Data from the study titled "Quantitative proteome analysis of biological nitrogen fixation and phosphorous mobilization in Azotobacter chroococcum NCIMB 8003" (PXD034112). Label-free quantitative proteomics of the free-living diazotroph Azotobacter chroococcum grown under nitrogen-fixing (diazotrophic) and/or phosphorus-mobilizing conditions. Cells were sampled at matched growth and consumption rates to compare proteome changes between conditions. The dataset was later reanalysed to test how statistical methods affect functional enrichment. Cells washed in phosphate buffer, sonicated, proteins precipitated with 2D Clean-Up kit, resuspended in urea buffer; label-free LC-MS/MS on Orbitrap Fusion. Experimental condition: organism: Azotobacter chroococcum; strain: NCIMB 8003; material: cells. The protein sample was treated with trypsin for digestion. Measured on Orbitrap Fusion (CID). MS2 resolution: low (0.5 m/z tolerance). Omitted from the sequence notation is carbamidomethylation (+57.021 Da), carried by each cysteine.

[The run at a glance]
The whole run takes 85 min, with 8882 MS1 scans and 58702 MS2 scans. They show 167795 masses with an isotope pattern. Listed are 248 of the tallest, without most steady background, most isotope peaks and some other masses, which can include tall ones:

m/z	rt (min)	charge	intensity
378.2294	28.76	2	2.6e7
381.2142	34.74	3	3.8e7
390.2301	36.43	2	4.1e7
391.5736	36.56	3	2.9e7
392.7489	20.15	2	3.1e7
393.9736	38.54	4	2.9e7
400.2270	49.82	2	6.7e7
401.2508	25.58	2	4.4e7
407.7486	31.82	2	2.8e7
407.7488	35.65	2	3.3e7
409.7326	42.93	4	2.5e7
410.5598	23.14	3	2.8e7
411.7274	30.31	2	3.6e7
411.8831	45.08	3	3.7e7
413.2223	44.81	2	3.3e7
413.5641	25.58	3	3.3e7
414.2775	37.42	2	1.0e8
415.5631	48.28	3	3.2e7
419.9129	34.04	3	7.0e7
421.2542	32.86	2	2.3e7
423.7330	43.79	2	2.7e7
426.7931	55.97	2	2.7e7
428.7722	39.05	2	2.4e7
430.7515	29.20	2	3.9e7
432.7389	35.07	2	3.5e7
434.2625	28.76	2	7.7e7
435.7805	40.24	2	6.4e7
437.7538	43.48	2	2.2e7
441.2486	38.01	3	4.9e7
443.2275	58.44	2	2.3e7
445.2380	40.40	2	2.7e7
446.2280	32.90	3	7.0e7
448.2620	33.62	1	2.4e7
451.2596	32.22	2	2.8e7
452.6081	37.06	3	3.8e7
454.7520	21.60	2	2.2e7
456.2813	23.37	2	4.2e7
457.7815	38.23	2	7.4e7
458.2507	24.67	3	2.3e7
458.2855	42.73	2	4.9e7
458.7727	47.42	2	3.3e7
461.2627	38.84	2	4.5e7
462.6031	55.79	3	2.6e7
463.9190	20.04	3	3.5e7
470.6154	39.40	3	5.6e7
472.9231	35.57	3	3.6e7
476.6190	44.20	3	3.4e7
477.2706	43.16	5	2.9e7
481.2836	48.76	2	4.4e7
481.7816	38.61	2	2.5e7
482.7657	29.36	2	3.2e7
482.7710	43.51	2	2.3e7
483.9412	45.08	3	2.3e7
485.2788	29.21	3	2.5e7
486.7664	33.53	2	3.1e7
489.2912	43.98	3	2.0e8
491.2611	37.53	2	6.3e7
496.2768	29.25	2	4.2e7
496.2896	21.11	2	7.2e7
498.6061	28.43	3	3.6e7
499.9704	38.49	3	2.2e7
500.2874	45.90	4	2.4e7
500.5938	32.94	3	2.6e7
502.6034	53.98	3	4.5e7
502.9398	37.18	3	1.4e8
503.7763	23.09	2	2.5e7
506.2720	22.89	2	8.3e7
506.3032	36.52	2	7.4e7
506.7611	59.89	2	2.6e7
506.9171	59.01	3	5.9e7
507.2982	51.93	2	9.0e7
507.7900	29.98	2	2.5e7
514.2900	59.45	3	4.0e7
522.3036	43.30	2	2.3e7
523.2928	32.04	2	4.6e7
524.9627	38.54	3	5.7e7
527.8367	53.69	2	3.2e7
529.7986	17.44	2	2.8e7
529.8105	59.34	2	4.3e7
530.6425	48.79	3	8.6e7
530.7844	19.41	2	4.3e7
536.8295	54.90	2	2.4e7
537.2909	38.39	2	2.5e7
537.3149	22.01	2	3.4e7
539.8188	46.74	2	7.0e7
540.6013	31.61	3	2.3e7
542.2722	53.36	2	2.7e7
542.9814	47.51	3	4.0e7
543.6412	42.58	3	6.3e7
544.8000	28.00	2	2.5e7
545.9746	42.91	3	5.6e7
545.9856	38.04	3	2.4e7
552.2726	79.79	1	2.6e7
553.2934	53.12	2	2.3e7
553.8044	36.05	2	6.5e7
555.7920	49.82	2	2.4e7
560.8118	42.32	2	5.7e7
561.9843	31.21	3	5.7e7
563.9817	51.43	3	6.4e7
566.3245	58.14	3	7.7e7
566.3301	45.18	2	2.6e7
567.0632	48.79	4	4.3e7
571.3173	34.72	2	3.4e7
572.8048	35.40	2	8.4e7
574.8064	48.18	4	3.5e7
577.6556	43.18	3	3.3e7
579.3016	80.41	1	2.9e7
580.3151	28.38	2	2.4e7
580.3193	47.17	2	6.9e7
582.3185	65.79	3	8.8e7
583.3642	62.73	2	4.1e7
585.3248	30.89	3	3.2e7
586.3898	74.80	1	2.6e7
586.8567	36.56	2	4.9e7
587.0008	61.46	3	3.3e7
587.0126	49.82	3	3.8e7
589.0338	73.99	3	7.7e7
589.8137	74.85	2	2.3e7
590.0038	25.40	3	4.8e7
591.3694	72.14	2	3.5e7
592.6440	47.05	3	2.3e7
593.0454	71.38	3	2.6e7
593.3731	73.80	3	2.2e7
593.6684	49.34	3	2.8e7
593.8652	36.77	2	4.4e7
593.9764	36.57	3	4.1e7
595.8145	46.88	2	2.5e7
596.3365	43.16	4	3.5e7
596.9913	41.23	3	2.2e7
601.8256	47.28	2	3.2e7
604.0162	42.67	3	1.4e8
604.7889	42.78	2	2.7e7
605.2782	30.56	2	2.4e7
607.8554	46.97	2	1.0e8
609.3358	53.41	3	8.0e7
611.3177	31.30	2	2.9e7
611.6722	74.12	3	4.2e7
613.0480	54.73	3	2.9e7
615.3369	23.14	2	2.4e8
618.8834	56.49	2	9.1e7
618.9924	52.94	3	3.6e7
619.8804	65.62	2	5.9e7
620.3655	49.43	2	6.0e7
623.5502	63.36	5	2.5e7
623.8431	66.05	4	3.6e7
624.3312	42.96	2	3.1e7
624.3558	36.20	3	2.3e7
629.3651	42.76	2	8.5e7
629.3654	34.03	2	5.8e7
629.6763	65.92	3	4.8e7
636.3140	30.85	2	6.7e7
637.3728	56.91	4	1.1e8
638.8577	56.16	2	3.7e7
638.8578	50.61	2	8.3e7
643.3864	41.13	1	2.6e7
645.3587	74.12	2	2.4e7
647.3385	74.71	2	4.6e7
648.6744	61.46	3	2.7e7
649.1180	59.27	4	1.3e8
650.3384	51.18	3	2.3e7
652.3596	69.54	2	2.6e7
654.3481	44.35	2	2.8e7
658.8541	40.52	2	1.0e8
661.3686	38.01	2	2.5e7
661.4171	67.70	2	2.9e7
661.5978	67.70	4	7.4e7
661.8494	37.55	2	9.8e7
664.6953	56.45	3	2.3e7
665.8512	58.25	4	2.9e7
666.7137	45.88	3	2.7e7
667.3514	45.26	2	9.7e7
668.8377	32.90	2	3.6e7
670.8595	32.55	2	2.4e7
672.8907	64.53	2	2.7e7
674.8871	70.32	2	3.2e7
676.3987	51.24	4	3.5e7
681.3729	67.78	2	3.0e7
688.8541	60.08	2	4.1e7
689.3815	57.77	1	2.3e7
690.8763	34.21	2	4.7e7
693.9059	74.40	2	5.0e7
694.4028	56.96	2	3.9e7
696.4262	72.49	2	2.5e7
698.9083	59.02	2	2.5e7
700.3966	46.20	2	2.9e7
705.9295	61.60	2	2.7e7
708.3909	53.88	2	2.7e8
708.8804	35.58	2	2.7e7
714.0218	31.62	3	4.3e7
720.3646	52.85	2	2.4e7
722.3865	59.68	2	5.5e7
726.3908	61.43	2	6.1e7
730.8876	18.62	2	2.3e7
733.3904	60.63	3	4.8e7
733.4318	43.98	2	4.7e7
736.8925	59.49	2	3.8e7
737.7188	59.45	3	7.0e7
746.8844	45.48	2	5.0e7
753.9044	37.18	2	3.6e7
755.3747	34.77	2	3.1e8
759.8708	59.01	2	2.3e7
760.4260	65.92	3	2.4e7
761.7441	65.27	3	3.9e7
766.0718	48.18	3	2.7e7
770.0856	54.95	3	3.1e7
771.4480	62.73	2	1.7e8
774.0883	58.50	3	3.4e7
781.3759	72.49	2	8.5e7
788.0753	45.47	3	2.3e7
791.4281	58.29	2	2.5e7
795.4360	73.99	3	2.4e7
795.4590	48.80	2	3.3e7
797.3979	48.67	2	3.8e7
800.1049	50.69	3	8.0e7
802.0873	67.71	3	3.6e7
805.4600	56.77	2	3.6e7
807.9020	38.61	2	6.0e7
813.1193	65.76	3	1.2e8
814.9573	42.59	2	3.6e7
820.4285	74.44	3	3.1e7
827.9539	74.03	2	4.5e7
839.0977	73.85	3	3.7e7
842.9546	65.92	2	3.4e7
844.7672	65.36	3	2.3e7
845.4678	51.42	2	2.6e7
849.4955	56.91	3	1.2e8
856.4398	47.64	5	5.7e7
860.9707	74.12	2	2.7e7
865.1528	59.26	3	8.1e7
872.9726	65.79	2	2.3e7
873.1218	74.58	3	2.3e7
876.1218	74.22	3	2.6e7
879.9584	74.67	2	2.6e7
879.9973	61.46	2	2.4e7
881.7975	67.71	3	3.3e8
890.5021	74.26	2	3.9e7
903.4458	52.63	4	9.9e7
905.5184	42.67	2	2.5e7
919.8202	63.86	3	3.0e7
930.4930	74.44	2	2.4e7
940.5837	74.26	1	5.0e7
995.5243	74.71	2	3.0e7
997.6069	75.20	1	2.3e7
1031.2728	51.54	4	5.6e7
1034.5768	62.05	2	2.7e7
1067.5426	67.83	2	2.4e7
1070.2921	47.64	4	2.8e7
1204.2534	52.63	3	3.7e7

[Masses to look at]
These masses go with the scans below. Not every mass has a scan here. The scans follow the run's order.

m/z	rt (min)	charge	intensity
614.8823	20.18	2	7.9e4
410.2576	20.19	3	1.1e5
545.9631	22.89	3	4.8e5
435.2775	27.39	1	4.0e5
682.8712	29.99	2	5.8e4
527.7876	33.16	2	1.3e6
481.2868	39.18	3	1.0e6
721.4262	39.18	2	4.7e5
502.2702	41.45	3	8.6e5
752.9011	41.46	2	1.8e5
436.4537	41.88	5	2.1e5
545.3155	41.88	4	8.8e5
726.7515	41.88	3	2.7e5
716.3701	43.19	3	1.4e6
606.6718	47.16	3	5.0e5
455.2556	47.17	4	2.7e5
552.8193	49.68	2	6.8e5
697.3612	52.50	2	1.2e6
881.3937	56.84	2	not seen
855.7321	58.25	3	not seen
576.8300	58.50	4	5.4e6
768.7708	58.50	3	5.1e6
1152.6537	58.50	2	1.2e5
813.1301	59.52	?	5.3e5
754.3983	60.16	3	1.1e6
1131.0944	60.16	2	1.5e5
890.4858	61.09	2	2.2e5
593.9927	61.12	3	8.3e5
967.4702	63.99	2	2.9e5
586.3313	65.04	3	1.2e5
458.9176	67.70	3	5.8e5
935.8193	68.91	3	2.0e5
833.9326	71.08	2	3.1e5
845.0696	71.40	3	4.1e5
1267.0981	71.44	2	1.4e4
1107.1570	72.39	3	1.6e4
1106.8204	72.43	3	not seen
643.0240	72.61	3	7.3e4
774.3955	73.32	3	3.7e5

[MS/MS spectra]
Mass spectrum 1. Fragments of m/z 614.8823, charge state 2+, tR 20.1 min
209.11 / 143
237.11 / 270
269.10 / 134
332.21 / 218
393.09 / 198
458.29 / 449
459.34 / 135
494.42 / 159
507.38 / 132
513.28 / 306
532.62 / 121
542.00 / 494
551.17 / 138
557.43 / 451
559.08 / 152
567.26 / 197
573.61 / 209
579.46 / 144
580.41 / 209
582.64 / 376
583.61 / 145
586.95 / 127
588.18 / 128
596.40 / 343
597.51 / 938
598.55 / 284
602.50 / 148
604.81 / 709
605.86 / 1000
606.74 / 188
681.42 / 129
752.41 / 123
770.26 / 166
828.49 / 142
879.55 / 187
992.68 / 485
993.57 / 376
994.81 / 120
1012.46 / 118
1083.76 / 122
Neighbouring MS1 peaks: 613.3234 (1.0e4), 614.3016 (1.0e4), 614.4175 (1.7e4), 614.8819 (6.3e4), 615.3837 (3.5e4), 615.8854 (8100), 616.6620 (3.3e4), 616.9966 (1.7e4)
Candidate: HVIYKEAKIK [99%]
Peak labels:
* 209.11 = a(2)
* 237.11 = b(2)
* 332.21 = b(3)-H2O
* 459.34 = y(4)
* 513.28 = b(4)
* 542.00 = b(9) 2+
* 605.86 = parent-H2O 2+
* 752.41 = b(6)-H2O
* 879.55 = y(7)
* 992.68 = y(8)
* 993.57 = y(8) isotope

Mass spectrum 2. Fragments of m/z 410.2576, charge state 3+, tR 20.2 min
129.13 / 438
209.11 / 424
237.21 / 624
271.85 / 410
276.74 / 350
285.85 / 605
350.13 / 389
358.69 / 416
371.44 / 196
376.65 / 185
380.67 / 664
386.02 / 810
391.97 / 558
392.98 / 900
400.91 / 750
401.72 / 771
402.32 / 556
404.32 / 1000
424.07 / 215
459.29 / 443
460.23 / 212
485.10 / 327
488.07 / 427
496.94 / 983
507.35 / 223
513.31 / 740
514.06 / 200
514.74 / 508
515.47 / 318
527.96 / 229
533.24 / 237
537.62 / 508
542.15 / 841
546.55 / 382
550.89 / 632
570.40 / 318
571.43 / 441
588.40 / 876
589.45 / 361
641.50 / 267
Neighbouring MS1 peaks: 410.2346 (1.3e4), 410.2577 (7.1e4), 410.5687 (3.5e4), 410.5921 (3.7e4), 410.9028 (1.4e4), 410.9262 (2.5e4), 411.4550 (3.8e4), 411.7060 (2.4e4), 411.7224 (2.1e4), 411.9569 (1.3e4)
Same neutral mass as scan 1, in a different charge state and at about the same time. The peaks in common include that scan's b(2), b(4), b(9) 2+ and y(4).
Candidate: HVIYKEAKIK [99%]
Peak labels:
* 129.13 = y(1)-H2O
* 209.11 = a(2)
* 237.21 = b(2)
* 350.13 = b(3)
* 358.69 = y(6) 2+
* 376.65 = b(6)-H2O 2+
* 386.02 = b(6) 2+
* 404.32 = parent-H2O 3+
* 459.29 = y(4)
* 496.94 = y(8) 2+
* 513.31 = b(4)
* 533.24 = b(9)-H2O 2+ or b(9)-NH3 2+
* 542.15 = b(9) 2+
* 546.55 = y(9) 2+
* 588.40 = y(5)
* 589.45 = y(5) isotope
* 641.50 = b(5)

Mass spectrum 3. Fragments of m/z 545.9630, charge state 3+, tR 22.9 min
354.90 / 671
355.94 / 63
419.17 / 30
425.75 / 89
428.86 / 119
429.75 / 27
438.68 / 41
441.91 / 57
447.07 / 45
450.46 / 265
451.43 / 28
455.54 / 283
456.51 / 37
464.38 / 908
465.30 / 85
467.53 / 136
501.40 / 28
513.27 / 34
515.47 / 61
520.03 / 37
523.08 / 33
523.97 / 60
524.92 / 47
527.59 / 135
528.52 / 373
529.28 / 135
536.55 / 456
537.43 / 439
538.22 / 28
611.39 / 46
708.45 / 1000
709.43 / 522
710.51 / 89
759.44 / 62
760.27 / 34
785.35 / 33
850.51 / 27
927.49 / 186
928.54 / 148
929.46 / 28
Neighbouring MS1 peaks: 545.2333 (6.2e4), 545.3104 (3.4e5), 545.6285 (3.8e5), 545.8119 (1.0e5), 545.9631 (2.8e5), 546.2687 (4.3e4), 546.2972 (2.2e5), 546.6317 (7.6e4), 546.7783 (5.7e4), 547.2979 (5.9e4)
Candidate: no confident match

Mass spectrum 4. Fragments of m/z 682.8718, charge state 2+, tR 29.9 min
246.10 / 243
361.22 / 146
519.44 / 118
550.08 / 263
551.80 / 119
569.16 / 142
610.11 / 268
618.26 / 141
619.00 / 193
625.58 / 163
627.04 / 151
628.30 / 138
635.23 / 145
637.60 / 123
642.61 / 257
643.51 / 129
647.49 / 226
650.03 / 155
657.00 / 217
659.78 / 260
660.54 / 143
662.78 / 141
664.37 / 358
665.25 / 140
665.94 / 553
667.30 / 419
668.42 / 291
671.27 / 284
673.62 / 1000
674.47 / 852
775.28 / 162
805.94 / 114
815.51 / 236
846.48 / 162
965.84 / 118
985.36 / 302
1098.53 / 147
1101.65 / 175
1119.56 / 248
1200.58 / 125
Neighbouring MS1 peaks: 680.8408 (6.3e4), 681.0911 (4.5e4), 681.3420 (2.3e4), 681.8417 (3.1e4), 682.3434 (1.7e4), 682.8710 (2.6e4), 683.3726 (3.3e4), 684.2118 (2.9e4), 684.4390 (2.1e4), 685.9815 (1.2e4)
Candidate: EHLGLPNKDDVK [99%]
Peak labels:
* 246.10 = y(2)
* 361.22 = y(3)
* 550.08 = b(5)
* 618.26 = y(11) 2+
* 647.49 = b(6)
* 673.62 = parent-H2O 2+
* 815.51 = y(7)
* 985.36 = y(9)
* 1098.53 = y(10)
* 1119.56 = b(10)
* 1200.58 = b(11)-H2O

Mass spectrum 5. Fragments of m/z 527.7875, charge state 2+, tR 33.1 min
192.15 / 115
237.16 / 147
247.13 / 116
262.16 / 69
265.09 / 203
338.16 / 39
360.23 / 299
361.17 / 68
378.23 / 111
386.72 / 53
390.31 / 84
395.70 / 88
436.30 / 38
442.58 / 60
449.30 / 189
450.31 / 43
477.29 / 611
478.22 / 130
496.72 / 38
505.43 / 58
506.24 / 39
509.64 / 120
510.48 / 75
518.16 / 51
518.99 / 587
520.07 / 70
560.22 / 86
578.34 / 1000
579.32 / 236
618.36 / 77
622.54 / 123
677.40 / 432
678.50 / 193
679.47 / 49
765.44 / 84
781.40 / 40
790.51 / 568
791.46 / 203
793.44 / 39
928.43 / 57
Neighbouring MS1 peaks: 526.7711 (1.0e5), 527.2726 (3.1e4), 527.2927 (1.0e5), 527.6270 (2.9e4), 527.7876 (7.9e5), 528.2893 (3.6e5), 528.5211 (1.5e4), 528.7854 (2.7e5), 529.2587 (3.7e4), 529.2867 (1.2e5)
Candidate: YTLVTSQSR [99%]
Peak labels:
* 237.16 = a(2)
* 247.13 = b(2)-H2O
* 262.16 = y(2)
* 265.09 = b(2)
* 360.23 = b(3)-H2O
* 378.23 = b(3)
* 386.72 = y(7)-H2O 2+
* 390.31 = y(3)
* 395.70 = y(7) 2+
* 449.30 = a(4)
* 477.29 = y(4)
* 478.22 = y(4) isotope
* 518.99 = parent-H2O 2+
* 560.22 = y(5)-H2O or b(5)-H2O
* 578.34 = y(5)
* 579.32 = y(5) isotope
* 677.40 = y(6)
* 678.50 = y(6) isotope
* 765.44 = a(7)
* 790.51 = y(7)
* 791.46 = y(7) isotope
* 793.44 = b(7)

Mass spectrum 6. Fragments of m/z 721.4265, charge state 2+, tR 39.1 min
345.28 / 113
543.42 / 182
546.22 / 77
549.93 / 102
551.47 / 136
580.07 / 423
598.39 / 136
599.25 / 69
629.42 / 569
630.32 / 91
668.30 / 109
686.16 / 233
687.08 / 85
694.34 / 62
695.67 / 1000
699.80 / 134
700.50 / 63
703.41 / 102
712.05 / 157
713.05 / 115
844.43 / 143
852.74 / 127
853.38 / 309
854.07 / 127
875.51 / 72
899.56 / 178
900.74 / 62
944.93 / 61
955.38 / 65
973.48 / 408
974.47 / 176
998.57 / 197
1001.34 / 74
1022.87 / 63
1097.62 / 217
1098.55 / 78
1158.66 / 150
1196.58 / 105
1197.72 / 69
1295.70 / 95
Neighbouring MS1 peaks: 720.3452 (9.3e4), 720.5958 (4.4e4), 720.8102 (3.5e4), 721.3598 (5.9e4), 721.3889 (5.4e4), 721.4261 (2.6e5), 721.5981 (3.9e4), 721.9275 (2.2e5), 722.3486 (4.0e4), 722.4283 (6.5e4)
Candidate: ALVGKEEGDVVVVK [99%]
Peak labels:
* 345.28 = y(3)
* 543.42 = y(5)
* 551.47 = y(10) 2+
* 580.07 = y(11) 2+
* 598.39 = b(6)
* 599.25 = b(6) isotope
* 629.42 = y(12) 2+
* 686.16 = y(13) 2+
* 844.43 = y(8)
* 899.56 = b(9)
* 900.74 = b(9) isotope
* 973.48 = y(9)
* 974.47 = y(9) isotope
* 998.57 = b(10)
* 1097.62 = b(11)
* 1098.55 = b(11) isotope
* 1158.66 = y(11)
* 1196.58 = b(12)
* 1197.72 = b(12) isotope
* 1295.70 = b(13)

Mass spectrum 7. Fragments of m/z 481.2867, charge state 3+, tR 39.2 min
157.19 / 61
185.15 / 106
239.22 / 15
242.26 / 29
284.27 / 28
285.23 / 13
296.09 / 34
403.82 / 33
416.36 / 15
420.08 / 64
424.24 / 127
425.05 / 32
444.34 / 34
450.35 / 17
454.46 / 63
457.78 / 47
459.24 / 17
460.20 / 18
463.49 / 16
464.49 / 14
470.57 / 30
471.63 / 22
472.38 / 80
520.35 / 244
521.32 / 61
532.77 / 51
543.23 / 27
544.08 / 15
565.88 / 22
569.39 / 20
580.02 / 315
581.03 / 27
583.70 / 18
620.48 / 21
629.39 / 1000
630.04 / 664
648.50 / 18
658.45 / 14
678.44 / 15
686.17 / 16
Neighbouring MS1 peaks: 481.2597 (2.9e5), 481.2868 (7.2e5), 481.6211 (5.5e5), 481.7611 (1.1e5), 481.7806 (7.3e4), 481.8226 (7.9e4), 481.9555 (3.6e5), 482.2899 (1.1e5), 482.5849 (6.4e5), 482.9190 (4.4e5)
Candidate: ALVGKEEGDVVVVK [99%]
Peak labels:
* 157.19 = a(2)
* 185.15 = b(2)
* 284.27 = b(3)
* 444.34 = y(4)
* 580.02 = y(11) 2+
* 629.39 = y(12) 2+

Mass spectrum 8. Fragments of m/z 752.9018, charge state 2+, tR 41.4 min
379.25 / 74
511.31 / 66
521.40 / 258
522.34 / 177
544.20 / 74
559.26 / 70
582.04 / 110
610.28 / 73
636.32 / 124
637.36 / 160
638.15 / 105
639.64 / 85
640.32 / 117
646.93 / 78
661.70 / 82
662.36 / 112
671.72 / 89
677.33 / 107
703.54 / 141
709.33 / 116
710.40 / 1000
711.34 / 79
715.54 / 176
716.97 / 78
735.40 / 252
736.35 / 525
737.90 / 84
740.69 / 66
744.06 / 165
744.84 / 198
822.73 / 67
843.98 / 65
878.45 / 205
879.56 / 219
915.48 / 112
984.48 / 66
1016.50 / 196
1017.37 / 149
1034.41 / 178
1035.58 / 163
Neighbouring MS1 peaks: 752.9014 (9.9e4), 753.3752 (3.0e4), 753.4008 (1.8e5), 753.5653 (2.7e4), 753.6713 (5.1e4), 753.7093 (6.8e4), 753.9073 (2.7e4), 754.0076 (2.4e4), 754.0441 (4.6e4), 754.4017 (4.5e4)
Candidate: VNEQGVIEDARFK [99%]
Peak labels:
* 511.31 = b(5)-NH3
* 521.40 = y(4)
* 582.04 = y(10) 2+
* 610.28 = b(6)-NH3
* 636.32 = y(5)
* 703.54 = y(12) 2+
* 744.06 = parent-H2O 2+
* 878.45 = y(7)
* 984.48 = b(9)
* 1016.50 = y(9)-H2O
* 1017.37 = y(9)-H2O isotope
* 1034.41 = y(9)

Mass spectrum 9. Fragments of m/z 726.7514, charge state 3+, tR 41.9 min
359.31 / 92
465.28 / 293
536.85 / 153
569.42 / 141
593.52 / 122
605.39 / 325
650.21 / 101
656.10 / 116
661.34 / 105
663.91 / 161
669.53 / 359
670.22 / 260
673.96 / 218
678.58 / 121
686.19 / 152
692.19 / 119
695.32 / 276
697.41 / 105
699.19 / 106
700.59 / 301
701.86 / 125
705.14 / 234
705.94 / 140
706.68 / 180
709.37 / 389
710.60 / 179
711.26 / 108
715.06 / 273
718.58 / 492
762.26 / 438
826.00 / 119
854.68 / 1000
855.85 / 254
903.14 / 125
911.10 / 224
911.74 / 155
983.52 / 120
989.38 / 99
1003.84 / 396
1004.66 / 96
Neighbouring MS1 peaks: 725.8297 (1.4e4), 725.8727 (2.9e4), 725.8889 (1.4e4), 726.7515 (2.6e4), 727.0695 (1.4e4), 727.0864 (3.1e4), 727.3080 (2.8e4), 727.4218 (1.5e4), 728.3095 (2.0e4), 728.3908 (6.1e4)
Candidate: ATGQLGQSHLLSQVKRDIAR [99%]
Peak labels:
* 359.31 = y(3)
* 536.85 = y(9) 2+
* 593.52 = y(10) 2+
* 650.21 = y(11) 2+
* 661.34 = b(13) 2+
* 669.53 = y(18) 3+
* 711.26 = b(14) 2+
* 718.58 = y(12) 2+
* 762.26 = y(13) 2+
* 826.00 = y(14) 2+
* 854.68 = y(15) 2+
* 1003.84 = y(18) 2+

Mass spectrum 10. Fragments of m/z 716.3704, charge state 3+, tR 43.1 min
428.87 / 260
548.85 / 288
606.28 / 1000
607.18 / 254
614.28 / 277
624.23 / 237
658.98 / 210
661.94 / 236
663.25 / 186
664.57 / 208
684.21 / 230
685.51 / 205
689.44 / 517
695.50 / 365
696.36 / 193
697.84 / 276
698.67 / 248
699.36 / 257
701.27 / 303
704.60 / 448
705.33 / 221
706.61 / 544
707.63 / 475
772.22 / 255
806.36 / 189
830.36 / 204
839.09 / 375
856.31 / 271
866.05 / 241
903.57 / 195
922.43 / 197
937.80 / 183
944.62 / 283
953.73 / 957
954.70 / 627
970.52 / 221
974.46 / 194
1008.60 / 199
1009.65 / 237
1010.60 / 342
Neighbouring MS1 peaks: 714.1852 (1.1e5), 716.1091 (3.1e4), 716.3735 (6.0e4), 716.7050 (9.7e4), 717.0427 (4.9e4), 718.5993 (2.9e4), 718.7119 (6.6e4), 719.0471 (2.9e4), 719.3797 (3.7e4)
Candidate: KLTQSYAEIQEHLSEGASR [90%]
Peak labels:
* 428.87 = y(8) 2+
* 606.28 = y(6)
* 607.18 = y(6) isotope
* 614.28 = y(11) 2+
* 839.09 = y(15) 2+
* 856.31 = y(8)
* 953.73 = y(17) 2+

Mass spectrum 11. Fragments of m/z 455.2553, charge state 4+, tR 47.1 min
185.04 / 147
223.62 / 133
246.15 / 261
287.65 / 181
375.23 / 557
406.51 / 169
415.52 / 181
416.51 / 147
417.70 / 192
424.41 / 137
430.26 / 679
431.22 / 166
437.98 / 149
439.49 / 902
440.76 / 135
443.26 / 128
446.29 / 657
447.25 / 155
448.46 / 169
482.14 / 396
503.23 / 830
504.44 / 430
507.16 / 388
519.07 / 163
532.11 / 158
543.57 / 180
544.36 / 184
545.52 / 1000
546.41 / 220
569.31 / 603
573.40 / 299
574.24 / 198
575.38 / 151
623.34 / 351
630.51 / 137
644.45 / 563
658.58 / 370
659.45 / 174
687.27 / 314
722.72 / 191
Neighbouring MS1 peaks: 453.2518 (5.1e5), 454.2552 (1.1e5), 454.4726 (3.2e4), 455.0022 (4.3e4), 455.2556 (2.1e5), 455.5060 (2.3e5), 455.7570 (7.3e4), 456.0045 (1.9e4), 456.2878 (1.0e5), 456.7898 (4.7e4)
Candidate: LADEKLDKAFLAGAEAR [99%]
Peak labels:
* 185.04 = b(2)
* 223.62 = y(4) 2+
* 246.15 = y(2)
* 287.65 = y(6) 2+
* 375.23 = y(3)
* 417.70 = y(8) 2+
* 439.49 = b(12) 3+
* 446.29 = y(4)
* 447.25 = y(4) isotope
* 448.46 = b(8)-H2O 2+
* 482.14 = b(14) 3+
* 503.23 = y(5)
* 507.16 = y(14) 3+
* 545.52 = y(15) 3+
* 569.31 = y(16) 3+
* 574.24 = y(6)
* 623.34 = b(11) 2+
* 658.58 = b(12) 2+
* 687.27 = y(7)
* 722.72 = b(14) 2+

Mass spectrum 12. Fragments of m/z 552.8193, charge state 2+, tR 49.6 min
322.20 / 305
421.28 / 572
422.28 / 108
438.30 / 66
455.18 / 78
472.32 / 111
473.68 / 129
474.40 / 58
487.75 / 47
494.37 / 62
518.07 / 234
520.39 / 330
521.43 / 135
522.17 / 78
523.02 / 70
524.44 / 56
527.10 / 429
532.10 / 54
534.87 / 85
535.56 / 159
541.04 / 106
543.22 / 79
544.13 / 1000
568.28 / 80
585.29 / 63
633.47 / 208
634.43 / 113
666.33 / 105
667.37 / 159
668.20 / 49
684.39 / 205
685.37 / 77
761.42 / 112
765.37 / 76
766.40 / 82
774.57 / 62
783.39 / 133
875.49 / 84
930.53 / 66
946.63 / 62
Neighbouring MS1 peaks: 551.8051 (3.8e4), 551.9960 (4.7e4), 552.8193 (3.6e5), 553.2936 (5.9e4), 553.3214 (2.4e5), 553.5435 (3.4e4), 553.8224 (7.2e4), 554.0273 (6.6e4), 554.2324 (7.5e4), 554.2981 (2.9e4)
Candidate: GTANQLVVFR [99%]
Peak labels:
* 322.20 = y(2)
* 421.28 = y(3)
* 422.28 = y(3) isotope
* 438.30 = y(7) 2+
* 455.18 = b(5)-NH3
* 472.32 = b(5)
* 520.39 = y(4)
* 521.43 = y(4) isotope
* 524.44 = y(9) 2+
* 544.13 = parent-H2O 2+
* 568.28 = b(6)-NH3
* 585.29 = b(6)
* 633.47 = y(5)
* 634.43 = y(5) isotope
* 666.33 = b(7)-H2O
* 667.37 = b(7)-NH3
* 668.20 = b(7)-NH3 isotope
* 684.39 = b(7)
* 685.37 = b(7) isotope
* 761.42 = y(6)
* 765.37 = b(8)-H2O
* 766.40 = b(8)-NH3
* 783.39 = b(8)
* 875.49 = y(7)
* 930.53 = b(9)
* 946.63 = y(8)

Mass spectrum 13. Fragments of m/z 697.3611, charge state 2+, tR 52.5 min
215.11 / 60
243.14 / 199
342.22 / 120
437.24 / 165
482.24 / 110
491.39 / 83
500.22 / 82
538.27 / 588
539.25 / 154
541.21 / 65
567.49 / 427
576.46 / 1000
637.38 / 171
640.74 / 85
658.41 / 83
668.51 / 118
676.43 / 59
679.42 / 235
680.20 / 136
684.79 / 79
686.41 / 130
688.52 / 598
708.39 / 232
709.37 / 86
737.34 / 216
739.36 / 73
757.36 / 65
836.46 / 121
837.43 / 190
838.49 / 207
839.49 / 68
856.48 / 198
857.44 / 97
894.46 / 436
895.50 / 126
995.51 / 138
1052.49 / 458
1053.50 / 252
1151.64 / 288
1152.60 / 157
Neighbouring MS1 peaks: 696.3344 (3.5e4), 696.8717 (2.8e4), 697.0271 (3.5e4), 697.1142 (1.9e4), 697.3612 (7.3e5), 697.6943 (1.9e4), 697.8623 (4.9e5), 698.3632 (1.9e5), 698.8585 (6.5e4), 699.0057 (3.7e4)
Candidate: LEVGTGEAVTFDR [99%]
Peak labels:
* 215.11 = a(2)
* 243.14 = b(2)
* 342.22 = b(3)
* 437.24 = y(3)
* 482.24 = b(5)-H2O
* 500.22 = b(5)
* 538.27 = y(4)
* 567.49 = y(11)-H2O 2+
* 576.46 = y(11) 2+
* 637.38 = y(5)
* 640.74 = y(12) 2+
* 658.41 = a(7)
* 686.41 = b(7)
* 688.52 = parent-H2O 2+
* 708.39 = y(6)
* 709.37 = y(6) isotope
* 739.36 = b(8)-H2O
* 757.36 = b(8)
* 837.43 = y(7)
* 838.49 = b(9)-H2O
* 839.49 = b(9)-H2O isotope
* 856.48 = b(9)
* 857.44 = b(9) isotope
* 894.46 = y(8)
* 895.50 = y(8) isotope
* 995.51 = y(9)
* 1052.49 = y(10)
* 1053.50 = y(10) isotope
* 1151.64 = y(11)
* 1152.60 = y(11) isotope

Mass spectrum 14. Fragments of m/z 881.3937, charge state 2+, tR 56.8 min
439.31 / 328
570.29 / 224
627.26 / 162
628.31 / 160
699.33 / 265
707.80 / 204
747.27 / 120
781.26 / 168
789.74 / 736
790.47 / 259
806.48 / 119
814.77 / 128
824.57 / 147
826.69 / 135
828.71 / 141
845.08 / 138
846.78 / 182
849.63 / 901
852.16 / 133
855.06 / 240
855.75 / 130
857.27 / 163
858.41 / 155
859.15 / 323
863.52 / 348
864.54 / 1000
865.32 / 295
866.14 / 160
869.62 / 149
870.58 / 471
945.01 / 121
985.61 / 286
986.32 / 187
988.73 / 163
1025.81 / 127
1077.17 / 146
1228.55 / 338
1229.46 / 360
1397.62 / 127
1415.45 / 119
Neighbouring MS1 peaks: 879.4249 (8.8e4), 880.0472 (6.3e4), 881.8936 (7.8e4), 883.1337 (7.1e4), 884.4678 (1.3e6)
Candidate: AIYWNEDDQGMTYR [99%]
Peak labels:
* 439.31 = y(3)
* 570.29 = y(4)
* 627.26 = y(5)
* 707.80 = y(11) 2+
* 789.74 = y(12) 2+
* 870.58 = y(7)
* 985.61 = y(8)
* 1228.55 = y(10)
* 1397.62 = y(11)-NH3

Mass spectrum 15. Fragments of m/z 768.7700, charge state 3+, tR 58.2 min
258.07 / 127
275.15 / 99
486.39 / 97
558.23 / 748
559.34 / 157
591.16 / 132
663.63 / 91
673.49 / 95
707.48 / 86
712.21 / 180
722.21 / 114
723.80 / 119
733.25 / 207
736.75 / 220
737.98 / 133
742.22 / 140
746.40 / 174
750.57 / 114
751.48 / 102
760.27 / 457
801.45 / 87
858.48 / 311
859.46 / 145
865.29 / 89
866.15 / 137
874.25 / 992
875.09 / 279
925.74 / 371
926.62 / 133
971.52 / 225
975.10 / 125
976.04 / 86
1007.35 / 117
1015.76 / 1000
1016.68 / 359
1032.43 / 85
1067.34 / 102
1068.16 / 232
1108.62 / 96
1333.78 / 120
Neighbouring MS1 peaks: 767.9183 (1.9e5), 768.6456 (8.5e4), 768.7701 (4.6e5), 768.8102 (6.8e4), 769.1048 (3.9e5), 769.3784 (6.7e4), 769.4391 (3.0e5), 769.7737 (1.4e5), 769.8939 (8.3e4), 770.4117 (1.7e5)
Candidate: AVANVNGPIRDLLLGKDPADQK [99%]
Peak labels:
* 258.07 = y(2)-NH3
* 275.15 = y(2)
* 486.39 = y(9) 2+
* 558.23 = y(5)
* 559.34 = y(5) isotope
* 712.21 = y(20) 3+
* 723.80 = b(14) 2+
* 801.45 = y(7)
* 858.48 = y(8)
* 859.46 = y(8) isotope
* 874.25 = b(17) 2+
* 925.74 = y(17) 2+
* 971.52 = y(9)
* 975.10 = y(18) 2+
* 1015.76 = b(20) 2+
* 1032.43 = y(19) 2+
* 1333.78 = b(13)

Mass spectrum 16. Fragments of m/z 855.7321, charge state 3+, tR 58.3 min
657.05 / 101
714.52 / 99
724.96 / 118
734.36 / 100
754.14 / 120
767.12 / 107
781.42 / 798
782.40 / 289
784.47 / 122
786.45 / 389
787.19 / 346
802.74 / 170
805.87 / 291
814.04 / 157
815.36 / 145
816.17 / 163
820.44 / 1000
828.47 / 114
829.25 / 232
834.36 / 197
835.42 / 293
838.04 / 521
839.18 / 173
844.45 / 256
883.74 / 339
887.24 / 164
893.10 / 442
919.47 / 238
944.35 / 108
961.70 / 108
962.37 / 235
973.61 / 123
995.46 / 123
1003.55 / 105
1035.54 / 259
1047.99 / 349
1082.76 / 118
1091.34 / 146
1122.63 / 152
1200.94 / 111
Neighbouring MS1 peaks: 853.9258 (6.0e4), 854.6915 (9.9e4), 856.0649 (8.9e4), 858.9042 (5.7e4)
Candidate: SKEDSFEM[+15.9949]EGTVVDTLPNTM[+15.9949]FR [60%]
Peak labels:
* 734.36 = y(13) 2+
* 781.42 = y(6)
* 782.40 = y(6) isotope
* 893.10 = b(16) 2+
* 995.46 = y(8)
* 1122.63 = b(20) 2+

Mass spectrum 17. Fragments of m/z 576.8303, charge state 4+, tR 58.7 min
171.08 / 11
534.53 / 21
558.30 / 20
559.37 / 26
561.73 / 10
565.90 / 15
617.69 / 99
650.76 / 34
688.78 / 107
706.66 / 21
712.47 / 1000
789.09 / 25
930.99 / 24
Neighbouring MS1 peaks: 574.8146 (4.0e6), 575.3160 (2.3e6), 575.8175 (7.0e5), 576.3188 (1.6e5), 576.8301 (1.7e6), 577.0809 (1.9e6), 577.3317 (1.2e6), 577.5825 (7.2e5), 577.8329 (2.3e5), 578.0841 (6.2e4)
Candidate: AVANVNGPIRDLLLGKDPADQK [60%]
Peak labels:
* 171.08 = b(2)
* 558.30 = y(5)
* 617.69 = y(17) 3+
* 650.76 = y(18) 3+
* 688.78 = y(19) 3+
* 712.47 = y(20) 3+

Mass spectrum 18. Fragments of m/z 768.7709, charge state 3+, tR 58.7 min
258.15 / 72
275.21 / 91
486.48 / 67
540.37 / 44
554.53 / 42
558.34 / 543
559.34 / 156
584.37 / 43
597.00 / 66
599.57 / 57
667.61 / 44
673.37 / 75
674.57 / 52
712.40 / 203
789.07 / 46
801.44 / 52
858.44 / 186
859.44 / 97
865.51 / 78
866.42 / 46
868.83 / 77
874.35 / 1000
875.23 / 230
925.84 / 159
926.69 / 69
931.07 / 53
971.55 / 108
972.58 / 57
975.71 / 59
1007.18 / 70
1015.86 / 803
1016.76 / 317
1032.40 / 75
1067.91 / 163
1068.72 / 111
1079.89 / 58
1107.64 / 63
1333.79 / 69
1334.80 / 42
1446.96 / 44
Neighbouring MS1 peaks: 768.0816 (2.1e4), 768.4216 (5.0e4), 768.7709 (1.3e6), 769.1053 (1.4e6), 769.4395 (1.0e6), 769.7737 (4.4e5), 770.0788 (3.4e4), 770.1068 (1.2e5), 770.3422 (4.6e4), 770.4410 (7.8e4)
Same precursor as scan 15. Recurring here: that scan's y(2), y(5), y(7), y(8), y(9), y(9) 2+, y(17) 2+ and y(20) 3+.
Candidate: AVANVNGPIRDLLLGKDPADQK [99%]
Peak labels:
* 258.15 = y(2)-NH3
* 275.21 = y(2)
* 486.48 = y(9) 2+
* 540.37 = y(5)-H2O
* 558.34 = y(5)
* 559.34 = y(5) isotope
* 599.57 = y(11) 2+
* 667.61 = b(13) 2+
* 673.37 = y(6)
* 712.40 = y(20) 3+
* 801.44 = y(7)
* 858.44 = y(8)
* 859.44 = y(8) isotope
* 874.35 = b(17) 2+
* 925.84 = y(17) 2+
* 971.55 = y(9)
* 972.58 = y(9) isotope
* 1015.86 = b(20) 2+
* 1067.91 = y(20) 2+
* 1079.89 = b(21) 2+
* 1107.64 = b(11)
* 1333.79 = b(13)
* 1334.80 = b(13) isotope
* 1446.96 = b(14)

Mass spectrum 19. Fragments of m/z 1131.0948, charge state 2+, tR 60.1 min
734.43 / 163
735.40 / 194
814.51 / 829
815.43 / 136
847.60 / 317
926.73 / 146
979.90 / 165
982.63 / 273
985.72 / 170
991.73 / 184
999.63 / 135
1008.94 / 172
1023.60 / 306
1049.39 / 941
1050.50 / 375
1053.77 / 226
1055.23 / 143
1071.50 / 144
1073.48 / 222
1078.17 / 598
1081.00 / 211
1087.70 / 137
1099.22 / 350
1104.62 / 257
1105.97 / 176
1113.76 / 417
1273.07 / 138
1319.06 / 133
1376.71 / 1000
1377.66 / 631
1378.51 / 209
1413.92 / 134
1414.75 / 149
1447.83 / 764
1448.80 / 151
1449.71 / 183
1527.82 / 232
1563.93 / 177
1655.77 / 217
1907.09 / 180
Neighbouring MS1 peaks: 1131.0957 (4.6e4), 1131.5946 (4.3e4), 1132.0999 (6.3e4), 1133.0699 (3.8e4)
Candidate: TRLGASLDELTAGELQPGYNR [90%]
Peak labels:
* 734.43 = y(6)
* 814.51 = b(8)
* 815.43 = b(8) isotope
* 847.60 = y(7)
* 1104.62 = y(10)
* 1414.75 = b(14)
* 1447.83 = y(13)
* 1448.80 = y(13) isotope
* 1527.82 = b(15)

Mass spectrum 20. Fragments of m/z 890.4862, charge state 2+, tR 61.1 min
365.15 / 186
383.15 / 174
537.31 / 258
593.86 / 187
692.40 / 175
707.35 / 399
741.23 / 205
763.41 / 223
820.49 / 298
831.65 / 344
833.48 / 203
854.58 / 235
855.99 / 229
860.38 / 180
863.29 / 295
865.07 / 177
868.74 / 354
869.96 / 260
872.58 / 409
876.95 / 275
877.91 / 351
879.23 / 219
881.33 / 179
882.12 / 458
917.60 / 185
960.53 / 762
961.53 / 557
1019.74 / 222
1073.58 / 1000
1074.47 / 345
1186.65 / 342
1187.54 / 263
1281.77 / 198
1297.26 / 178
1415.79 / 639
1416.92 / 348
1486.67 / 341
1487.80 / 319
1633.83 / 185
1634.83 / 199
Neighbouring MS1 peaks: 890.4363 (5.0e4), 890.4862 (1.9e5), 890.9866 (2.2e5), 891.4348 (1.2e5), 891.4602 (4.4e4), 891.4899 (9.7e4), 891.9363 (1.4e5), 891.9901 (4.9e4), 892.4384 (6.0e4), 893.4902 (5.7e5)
Candidate: RAVAGTQFEILNDAFK [90%]
Peak labels:
* 365.15 = y(3)
* 537.31 = b(10) 2+
* 593.86 = b(11) 2+
* 707.35 = y(6)
* 820.49 = y(7)
* 831.65 = b(8)
* 881.33 = parent-H2O 2+
* 960.53 = b(9)
* 961.53 = b(9) isotope
* 1073.58 = b(10)
* 1074.47 = b(10) isotope
* 1186.65 = b(11)
* 1187.54 = b(11) isotope
* 1415.79 = b(13)
* 1416.92 = b(13) isotope
* 1486.67 = b(14)
* 1487.80 = b(14) isotope
* 1633.83 = b(15)
* 1634.83 = b(15) isotope

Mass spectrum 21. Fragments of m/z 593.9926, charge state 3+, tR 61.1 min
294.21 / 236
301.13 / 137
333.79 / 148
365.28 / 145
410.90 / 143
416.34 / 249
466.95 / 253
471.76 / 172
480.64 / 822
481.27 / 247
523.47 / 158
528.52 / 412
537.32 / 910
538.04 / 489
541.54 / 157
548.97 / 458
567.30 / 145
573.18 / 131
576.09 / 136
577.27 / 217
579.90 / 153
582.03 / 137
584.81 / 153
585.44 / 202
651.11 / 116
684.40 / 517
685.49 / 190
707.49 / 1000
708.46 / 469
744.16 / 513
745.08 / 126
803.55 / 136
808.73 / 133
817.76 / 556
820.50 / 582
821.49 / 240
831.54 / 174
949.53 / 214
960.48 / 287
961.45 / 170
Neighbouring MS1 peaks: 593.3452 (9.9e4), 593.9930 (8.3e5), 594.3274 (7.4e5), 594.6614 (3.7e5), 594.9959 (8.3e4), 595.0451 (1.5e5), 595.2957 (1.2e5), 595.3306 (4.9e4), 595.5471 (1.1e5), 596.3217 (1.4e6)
Same neutral mass as scan 20, at another charge and at about the same time. Recurring here: that scan's b(8), b(9), b(10) 2+, y(3), y(6) and y(7).
Candidate: RAVAGTQFEILNDAFK [99%]
Peak labels:
* 294.21 = y(2)
* 365.28 = y(3)
* 410.90 = y(7) 2+
* 416.34 = b(8) 2+
* 471.76 = b(9)-H2O 2+
* 480.64 = b(9) 2+
* 528.52 = b(10)-H2O 2+
* 537.32 = b(10) 2+
* 548.97 = y(9) 2+
* 577.27 = y(5)-NH3
* 651.11 = b(12) 2+
* 684.40 = b(7)
* 685.49 = b(7) isotope
* 707.49 = y(6)
* 744.16 = b(14) 2+
* 817.76 = b(15) 2+
* 820.50 = y(7)
* 821.49 = y(7) isotope
* 831.54 = b(8)
* 949.53 = y(8)
* 960.48 = b(9)
* 961.45 = b(9) isotope

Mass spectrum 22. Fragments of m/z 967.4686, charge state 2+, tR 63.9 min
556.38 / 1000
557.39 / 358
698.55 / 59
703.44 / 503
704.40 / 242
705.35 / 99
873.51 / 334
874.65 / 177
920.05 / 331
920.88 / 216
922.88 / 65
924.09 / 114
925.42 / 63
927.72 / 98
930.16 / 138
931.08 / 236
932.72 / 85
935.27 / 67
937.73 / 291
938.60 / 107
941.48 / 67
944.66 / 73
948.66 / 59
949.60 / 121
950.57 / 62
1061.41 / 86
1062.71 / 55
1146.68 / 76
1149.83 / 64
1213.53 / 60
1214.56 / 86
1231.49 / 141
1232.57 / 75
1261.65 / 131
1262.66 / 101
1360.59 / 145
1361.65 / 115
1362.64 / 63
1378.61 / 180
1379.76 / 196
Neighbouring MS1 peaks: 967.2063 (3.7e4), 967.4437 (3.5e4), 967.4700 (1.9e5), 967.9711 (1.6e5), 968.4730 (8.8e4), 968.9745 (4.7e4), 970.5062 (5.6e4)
Candidate: SEENGGVDCIGLFPGQVR [90%]
Peak labels:
* 556.38 = y(5)
* 557.39 = y(5) isotope
* 703.44 = y(6)
* 704.40 = y(6) isotope
* 873.51 = y(8)
* 874.65 = y(8) isotope
* 924.09 = y(17) 2+
* 1061.41 = b(10)
* 1146.68 = y(10)
* 1213.53 = b(12)-H2O
* 1214.56 = b(12)-NH3
* 1231.49 = b(12)
* 1232.57 = b(12) isotope
* 1261.65 = y(11)
* 1262.66 = y(11) isotope
* 1360.59 = b(13)-H2O or y(12)
* 1378.61 = b(13)

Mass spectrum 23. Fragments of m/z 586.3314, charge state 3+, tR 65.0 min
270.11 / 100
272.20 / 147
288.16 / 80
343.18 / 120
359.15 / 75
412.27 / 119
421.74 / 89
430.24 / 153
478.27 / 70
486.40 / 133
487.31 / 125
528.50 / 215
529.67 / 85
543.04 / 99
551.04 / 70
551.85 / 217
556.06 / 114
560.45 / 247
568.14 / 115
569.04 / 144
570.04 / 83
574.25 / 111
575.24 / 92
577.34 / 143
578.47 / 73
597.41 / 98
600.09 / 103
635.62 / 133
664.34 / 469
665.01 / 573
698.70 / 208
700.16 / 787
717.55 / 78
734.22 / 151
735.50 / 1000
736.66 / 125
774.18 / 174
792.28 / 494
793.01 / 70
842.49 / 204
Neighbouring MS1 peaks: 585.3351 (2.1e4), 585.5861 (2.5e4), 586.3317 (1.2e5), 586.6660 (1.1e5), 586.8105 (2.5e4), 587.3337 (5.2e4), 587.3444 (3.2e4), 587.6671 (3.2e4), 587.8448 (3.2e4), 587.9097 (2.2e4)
Candidate: SSLAAGVEAGLVEELRR [90%]
Peak labels:
* 270.11 = b(3)-H2O
* 288.16 = b(3)
* 359.15 = b(4)
* 412.27 = b(5)-H2O
* 430.24 = b(5)
* 486.40 = y(8) 2+
* 528.50 = b(12) 2+ or y(15) 3+
* 664.34 = y(12) 2+
* 700.16 = y(13) 2+
* 735.50 = y(14) 2+
* 792.28 = y(15) 2+ or b(16) 2+

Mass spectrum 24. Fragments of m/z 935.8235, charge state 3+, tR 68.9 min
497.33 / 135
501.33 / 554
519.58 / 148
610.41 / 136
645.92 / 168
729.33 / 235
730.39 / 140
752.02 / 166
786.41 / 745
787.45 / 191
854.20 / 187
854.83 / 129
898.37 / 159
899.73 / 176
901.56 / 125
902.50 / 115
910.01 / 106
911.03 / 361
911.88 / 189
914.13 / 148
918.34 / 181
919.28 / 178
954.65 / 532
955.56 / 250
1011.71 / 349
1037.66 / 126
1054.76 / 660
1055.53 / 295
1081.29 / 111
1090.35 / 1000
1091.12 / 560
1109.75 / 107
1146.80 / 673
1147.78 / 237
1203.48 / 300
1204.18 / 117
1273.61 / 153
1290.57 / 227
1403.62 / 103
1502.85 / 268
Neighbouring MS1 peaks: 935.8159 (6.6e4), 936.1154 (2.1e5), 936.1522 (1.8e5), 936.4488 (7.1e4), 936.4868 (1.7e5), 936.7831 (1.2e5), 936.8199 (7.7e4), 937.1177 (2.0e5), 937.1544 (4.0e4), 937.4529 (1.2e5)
Candidate: SNAGALIASLSNPWGETVPADKGTTGYK [90%]
Peak labels:
* 497.33 = b(6)-NH3
* 519.58 = y(10) 2+
* 854.20 = y(16) 2+
* 898.37 = b(10)
* 911.03 = y(17) 2+
* 954.65 = y(18) 2+
* 1037.66 = y(10)
* 1054.76 = y(20) 2+
* 1090.35 = y(21) 2+
* 1146.80 = y(22) 2+
* 1203.48 = y(23) 2+

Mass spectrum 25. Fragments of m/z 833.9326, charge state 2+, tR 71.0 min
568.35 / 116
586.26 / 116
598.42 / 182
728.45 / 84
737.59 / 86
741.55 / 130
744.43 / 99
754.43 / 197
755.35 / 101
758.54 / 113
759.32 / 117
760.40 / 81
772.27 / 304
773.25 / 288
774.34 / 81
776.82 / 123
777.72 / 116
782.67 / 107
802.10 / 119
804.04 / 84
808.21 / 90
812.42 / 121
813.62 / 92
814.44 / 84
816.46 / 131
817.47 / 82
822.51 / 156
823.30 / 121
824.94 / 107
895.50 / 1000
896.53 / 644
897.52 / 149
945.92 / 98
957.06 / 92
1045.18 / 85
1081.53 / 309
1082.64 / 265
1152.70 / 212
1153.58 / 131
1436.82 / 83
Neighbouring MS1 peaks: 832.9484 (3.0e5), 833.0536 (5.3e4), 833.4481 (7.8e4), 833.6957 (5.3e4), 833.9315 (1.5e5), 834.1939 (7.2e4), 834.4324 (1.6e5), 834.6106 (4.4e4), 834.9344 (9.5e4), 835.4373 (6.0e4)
Candidate: SPSGWAWPAEGPLVGR [90%]
Peak labels:
* 568.35 = b(6)-H2O
* 586.26 = b(6)
* 598.42 = y(6)
* 744.43 = a(7)
* 754.43 = b(7)-H2O
* 755.35 = b(7)-H2O isotope
* 772.27 = b(7)
* 824.94 = parent-H2O 2+
* 895.50 = y(9)
* 896.53 = y(9) isotope
* 1081.53 = y(10)
* 1082.64 = y(10) isotope
* 1152.70 = y(11)
* 1153.58 = y(11) isotope

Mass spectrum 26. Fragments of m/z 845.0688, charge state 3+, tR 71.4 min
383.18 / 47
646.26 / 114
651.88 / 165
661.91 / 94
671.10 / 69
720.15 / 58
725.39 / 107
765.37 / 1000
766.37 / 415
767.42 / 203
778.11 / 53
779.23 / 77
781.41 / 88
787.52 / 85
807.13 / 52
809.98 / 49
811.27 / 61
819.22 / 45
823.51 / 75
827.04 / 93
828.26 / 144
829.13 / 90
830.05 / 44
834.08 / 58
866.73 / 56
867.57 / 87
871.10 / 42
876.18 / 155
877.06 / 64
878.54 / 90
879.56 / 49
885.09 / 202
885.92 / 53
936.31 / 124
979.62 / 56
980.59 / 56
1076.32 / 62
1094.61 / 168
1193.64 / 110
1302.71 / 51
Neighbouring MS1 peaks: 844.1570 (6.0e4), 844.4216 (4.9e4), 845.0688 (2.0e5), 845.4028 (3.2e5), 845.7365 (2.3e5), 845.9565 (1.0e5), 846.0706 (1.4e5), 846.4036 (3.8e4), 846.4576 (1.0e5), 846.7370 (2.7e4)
Candidate: SKEDSFEMEGTVVDTLPNTMFR [90%]
Peak labels:
* 383.18 = y(6) 2+
* 661.91 = b(12)-H2O 2+
* 671.10 = b(12) 2+
* 765.37 = y(6)
* 766.37 = y(6) isotope
* 778.11 = b(14) 2+
* 781.41 = y(14)-H2O 2+
* 823.51 = b(7)
* 828.26 = b(15) 2+
* 876.18 = b(16)-H2O 2+
* 878.54 = y(7)
* 879.56 = y(7) isotope
* 885.09 = b(16) 2+
* 979.62 = y(8)
* 1094.61 = y(9)
* 1193.64 = y(10)

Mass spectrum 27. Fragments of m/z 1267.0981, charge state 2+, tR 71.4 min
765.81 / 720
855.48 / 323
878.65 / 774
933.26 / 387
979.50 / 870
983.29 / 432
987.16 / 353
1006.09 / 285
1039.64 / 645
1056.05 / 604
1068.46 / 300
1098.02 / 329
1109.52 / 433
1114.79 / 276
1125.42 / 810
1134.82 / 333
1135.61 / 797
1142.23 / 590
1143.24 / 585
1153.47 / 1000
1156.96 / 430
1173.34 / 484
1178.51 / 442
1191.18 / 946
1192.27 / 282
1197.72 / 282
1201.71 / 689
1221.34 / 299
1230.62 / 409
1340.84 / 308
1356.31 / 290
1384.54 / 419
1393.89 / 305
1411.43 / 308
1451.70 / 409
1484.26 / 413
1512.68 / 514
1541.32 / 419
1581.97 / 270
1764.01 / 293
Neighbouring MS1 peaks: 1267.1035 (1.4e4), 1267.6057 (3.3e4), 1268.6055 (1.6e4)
Candidate: SKEDSFEMEGTVVDTLPNTMFR [90%]
Peak labels:
* 878.65 = y(7)
* 979.50 = y(8)
* 1340.84 = b(12)
* 1393.89 = y(12)

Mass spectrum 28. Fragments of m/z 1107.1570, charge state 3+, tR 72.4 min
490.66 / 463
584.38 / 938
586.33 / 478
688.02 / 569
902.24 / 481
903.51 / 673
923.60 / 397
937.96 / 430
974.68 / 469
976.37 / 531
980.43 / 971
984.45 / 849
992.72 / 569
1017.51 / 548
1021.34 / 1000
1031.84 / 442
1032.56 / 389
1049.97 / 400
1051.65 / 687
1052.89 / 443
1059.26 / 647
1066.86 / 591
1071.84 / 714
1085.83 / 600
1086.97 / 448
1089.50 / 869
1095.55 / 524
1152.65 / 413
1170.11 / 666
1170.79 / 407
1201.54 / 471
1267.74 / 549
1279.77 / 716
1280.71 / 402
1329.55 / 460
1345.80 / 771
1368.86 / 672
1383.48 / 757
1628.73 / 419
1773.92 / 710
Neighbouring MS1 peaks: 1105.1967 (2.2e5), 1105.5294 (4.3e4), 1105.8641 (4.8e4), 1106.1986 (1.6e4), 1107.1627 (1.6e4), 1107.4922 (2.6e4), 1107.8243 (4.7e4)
Candidate: AGLKSADALEDEDDFDDEDDGDGPEIFYVR with an M+1 precursor [60%]
Peak labels:
* 584.38 = y(4)
* 923.60 = y(7)
* 980.43 = y(8)
* 1095.55 = y(9)
* 1152.65 = y(10)
* 1170.11 = b(22) 2+
* 1267.74 = y(11)

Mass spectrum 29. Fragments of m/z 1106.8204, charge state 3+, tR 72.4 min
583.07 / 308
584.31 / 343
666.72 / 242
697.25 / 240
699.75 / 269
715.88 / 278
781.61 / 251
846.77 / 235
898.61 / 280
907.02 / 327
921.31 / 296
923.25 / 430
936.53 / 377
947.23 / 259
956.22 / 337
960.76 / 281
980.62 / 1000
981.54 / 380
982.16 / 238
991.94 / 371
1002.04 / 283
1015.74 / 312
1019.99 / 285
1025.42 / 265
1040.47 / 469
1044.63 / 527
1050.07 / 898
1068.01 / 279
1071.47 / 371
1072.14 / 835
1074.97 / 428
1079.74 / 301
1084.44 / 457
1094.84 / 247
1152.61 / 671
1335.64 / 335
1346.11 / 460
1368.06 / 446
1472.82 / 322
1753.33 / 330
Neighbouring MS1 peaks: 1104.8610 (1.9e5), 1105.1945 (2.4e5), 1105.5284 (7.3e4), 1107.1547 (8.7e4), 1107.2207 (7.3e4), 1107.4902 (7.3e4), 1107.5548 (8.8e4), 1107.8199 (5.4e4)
Candidate: AGLKSADALEDEDDFDDEDDGDGPEIFYVR [90%]
Peak labels:
* 584.31 = y(4)
* 697.25 = y(5) or b(8)-NH3
* 715.88 = b(14) 2+
* 846.77 = b(16) 2+
* 923.25 = y(7)
* 980.62 = y(8)
* 981.54 = y(8) isotope
* 1071.47 = b(11)
* 1074.97 = b(20)-H2O 2+
* 1152.61 = y(10)
* 1368.06 = b(26) 2+

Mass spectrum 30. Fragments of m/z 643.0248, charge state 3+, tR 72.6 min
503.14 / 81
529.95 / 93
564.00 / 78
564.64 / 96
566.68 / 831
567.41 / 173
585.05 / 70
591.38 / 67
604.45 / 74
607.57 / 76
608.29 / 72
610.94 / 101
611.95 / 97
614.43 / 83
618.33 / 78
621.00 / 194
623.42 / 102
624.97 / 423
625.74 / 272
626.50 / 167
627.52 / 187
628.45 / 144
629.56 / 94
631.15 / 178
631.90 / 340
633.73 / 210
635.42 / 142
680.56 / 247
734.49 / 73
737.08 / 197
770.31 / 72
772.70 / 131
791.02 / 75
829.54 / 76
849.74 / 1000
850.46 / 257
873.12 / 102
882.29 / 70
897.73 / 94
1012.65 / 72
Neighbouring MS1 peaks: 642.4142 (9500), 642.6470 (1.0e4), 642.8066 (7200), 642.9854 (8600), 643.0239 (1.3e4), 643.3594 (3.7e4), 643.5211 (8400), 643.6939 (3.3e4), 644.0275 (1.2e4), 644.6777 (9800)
Candidate: QTPGAIGYIEYGFAKLAK [90%]
Peak labels:
* 566.68 = y(16) 3+
* 608.29 = b(7)-NH3
* 680.56 = y(12) 2+
* 734.49 = y(7)
* 737.08 = y(13) 2+
* 770.31 = b(8)-H2O
* 772.70 = y(14) 2+
* 849.74 = y(16) 2+

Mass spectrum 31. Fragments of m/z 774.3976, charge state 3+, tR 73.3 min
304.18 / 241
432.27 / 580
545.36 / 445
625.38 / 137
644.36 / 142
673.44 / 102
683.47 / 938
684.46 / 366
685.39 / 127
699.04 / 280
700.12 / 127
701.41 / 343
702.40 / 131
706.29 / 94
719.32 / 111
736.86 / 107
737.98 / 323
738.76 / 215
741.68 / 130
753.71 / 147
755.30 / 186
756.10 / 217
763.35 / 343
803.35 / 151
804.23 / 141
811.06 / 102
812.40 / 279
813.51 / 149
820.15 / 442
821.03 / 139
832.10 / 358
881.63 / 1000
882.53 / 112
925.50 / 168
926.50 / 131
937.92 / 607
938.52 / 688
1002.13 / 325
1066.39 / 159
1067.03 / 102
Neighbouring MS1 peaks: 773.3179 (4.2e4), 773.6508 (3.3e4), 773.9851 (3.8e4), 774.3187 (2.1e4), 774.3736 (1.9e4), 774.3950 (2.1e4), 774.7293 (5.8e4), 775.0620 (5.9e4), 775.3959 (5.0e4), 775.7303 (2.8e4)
Candidate: IECHYFVNDAFLEPGQLLR [90%]
Peak labels:
* 625.38 = b(10) 2+
* 683.47 = y(6)
* 684.46 = y(6) isotope
* 699.04 = b(11) 2+
* 736.86 = y(13) 2+ or y(18) 3+
* 755.30 = b(12) 2+
* 811.06 = b(13)-H2O 2+
* 812.40 = y(7)
* 813.51 = y(7) isotope
* 820.15 = b(13) 2+
* 925.50 = y(8)

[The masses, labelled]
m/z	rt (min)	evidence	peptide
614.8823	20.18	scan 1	HVIYKEAKIK
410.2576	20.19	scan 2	HVIYKEAKIK
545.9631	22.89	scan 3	not assigned
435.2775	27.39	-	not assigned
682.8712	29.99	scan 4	EHLGLPNKDDVK
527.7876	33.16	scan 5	YTLVTSQSR
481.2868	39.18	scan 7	ALVGKEEGDVVVVK
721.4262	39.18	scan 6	ALVGKEEGDVVVVK
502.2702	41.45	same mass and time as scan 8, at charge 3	VNEQGVIEDARFK
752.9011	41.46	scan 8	VNEQGVIEDARFK
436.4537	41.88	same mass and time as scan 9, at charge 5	ATGQLGQSHLLSQVKRDIAR
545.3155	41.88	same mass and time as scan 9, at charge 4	ATGQLGQSHLLSQVKRDIAR
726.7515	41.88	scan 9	ATGQLGQSHLLSQVKRDIAR
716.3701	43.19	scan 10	KLTQSYAEIQEHLSEGASR
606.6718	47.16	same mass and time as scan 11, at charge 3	LADEKLDKAFLAGAEAR
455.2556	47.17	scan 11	LADEKLDKAFLAGAEAR
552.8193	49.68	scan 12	GTANQLVVFR
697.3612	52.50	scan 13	LEVGTGEAVTFDR
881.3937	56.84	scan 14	AIYWNEDDQGMTYR
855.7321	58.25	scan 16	SKEDSFEM[+15.9949]EGTVVDTLPNTM[+15.9949]FR (uncertain)
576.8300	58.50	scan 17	AVANVNGPIRDLLLGKDPADQK (uncertain)
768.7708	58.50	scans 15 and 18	AVANVNGPIRDLLLGKDPADQK
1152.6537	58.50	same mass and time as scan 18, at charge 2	AVANVNGPIRDLLLGKDPADQK
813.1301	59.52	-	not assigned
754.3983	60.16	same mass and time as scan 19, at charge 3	TRLGASLDELTAGELQPGYNR
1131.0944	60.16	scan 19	TRLGASLDELTAGELQPGYNR
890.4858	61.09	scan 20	RAVAGTQFEILNDAFK
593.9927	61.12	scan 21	RAVAGTQFEILNDAFK
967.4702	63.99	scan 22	SEENGGVDCIGLFPGQVR
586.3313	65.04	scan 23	SSLAAGVEAGLVEELRR
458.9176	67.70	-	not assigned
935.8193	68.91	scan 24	SNAGALIASLSNPWGETVPADKGTTGYK
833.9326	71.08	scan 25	SPSGWAWPAEGPLVGR
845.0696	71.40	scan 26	SKEDSFEMEGTVVDTLPNTMFR
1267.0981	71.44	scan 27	SKEDSFEMEGTVVDTLPNTMFR
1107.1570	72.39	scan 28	AGLKSADALEDEDDFDDEDDGDGPEIFYVR with an M+1 precursor (uncertain)
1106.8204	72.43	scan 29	AGLKSADALEDEDDFDDEDDGDGPEIFYVR
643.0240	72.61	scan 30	QTPGAIGYIEYGFAKLAK
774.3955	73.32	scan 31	IECHYFVNDAFLEPGQLLR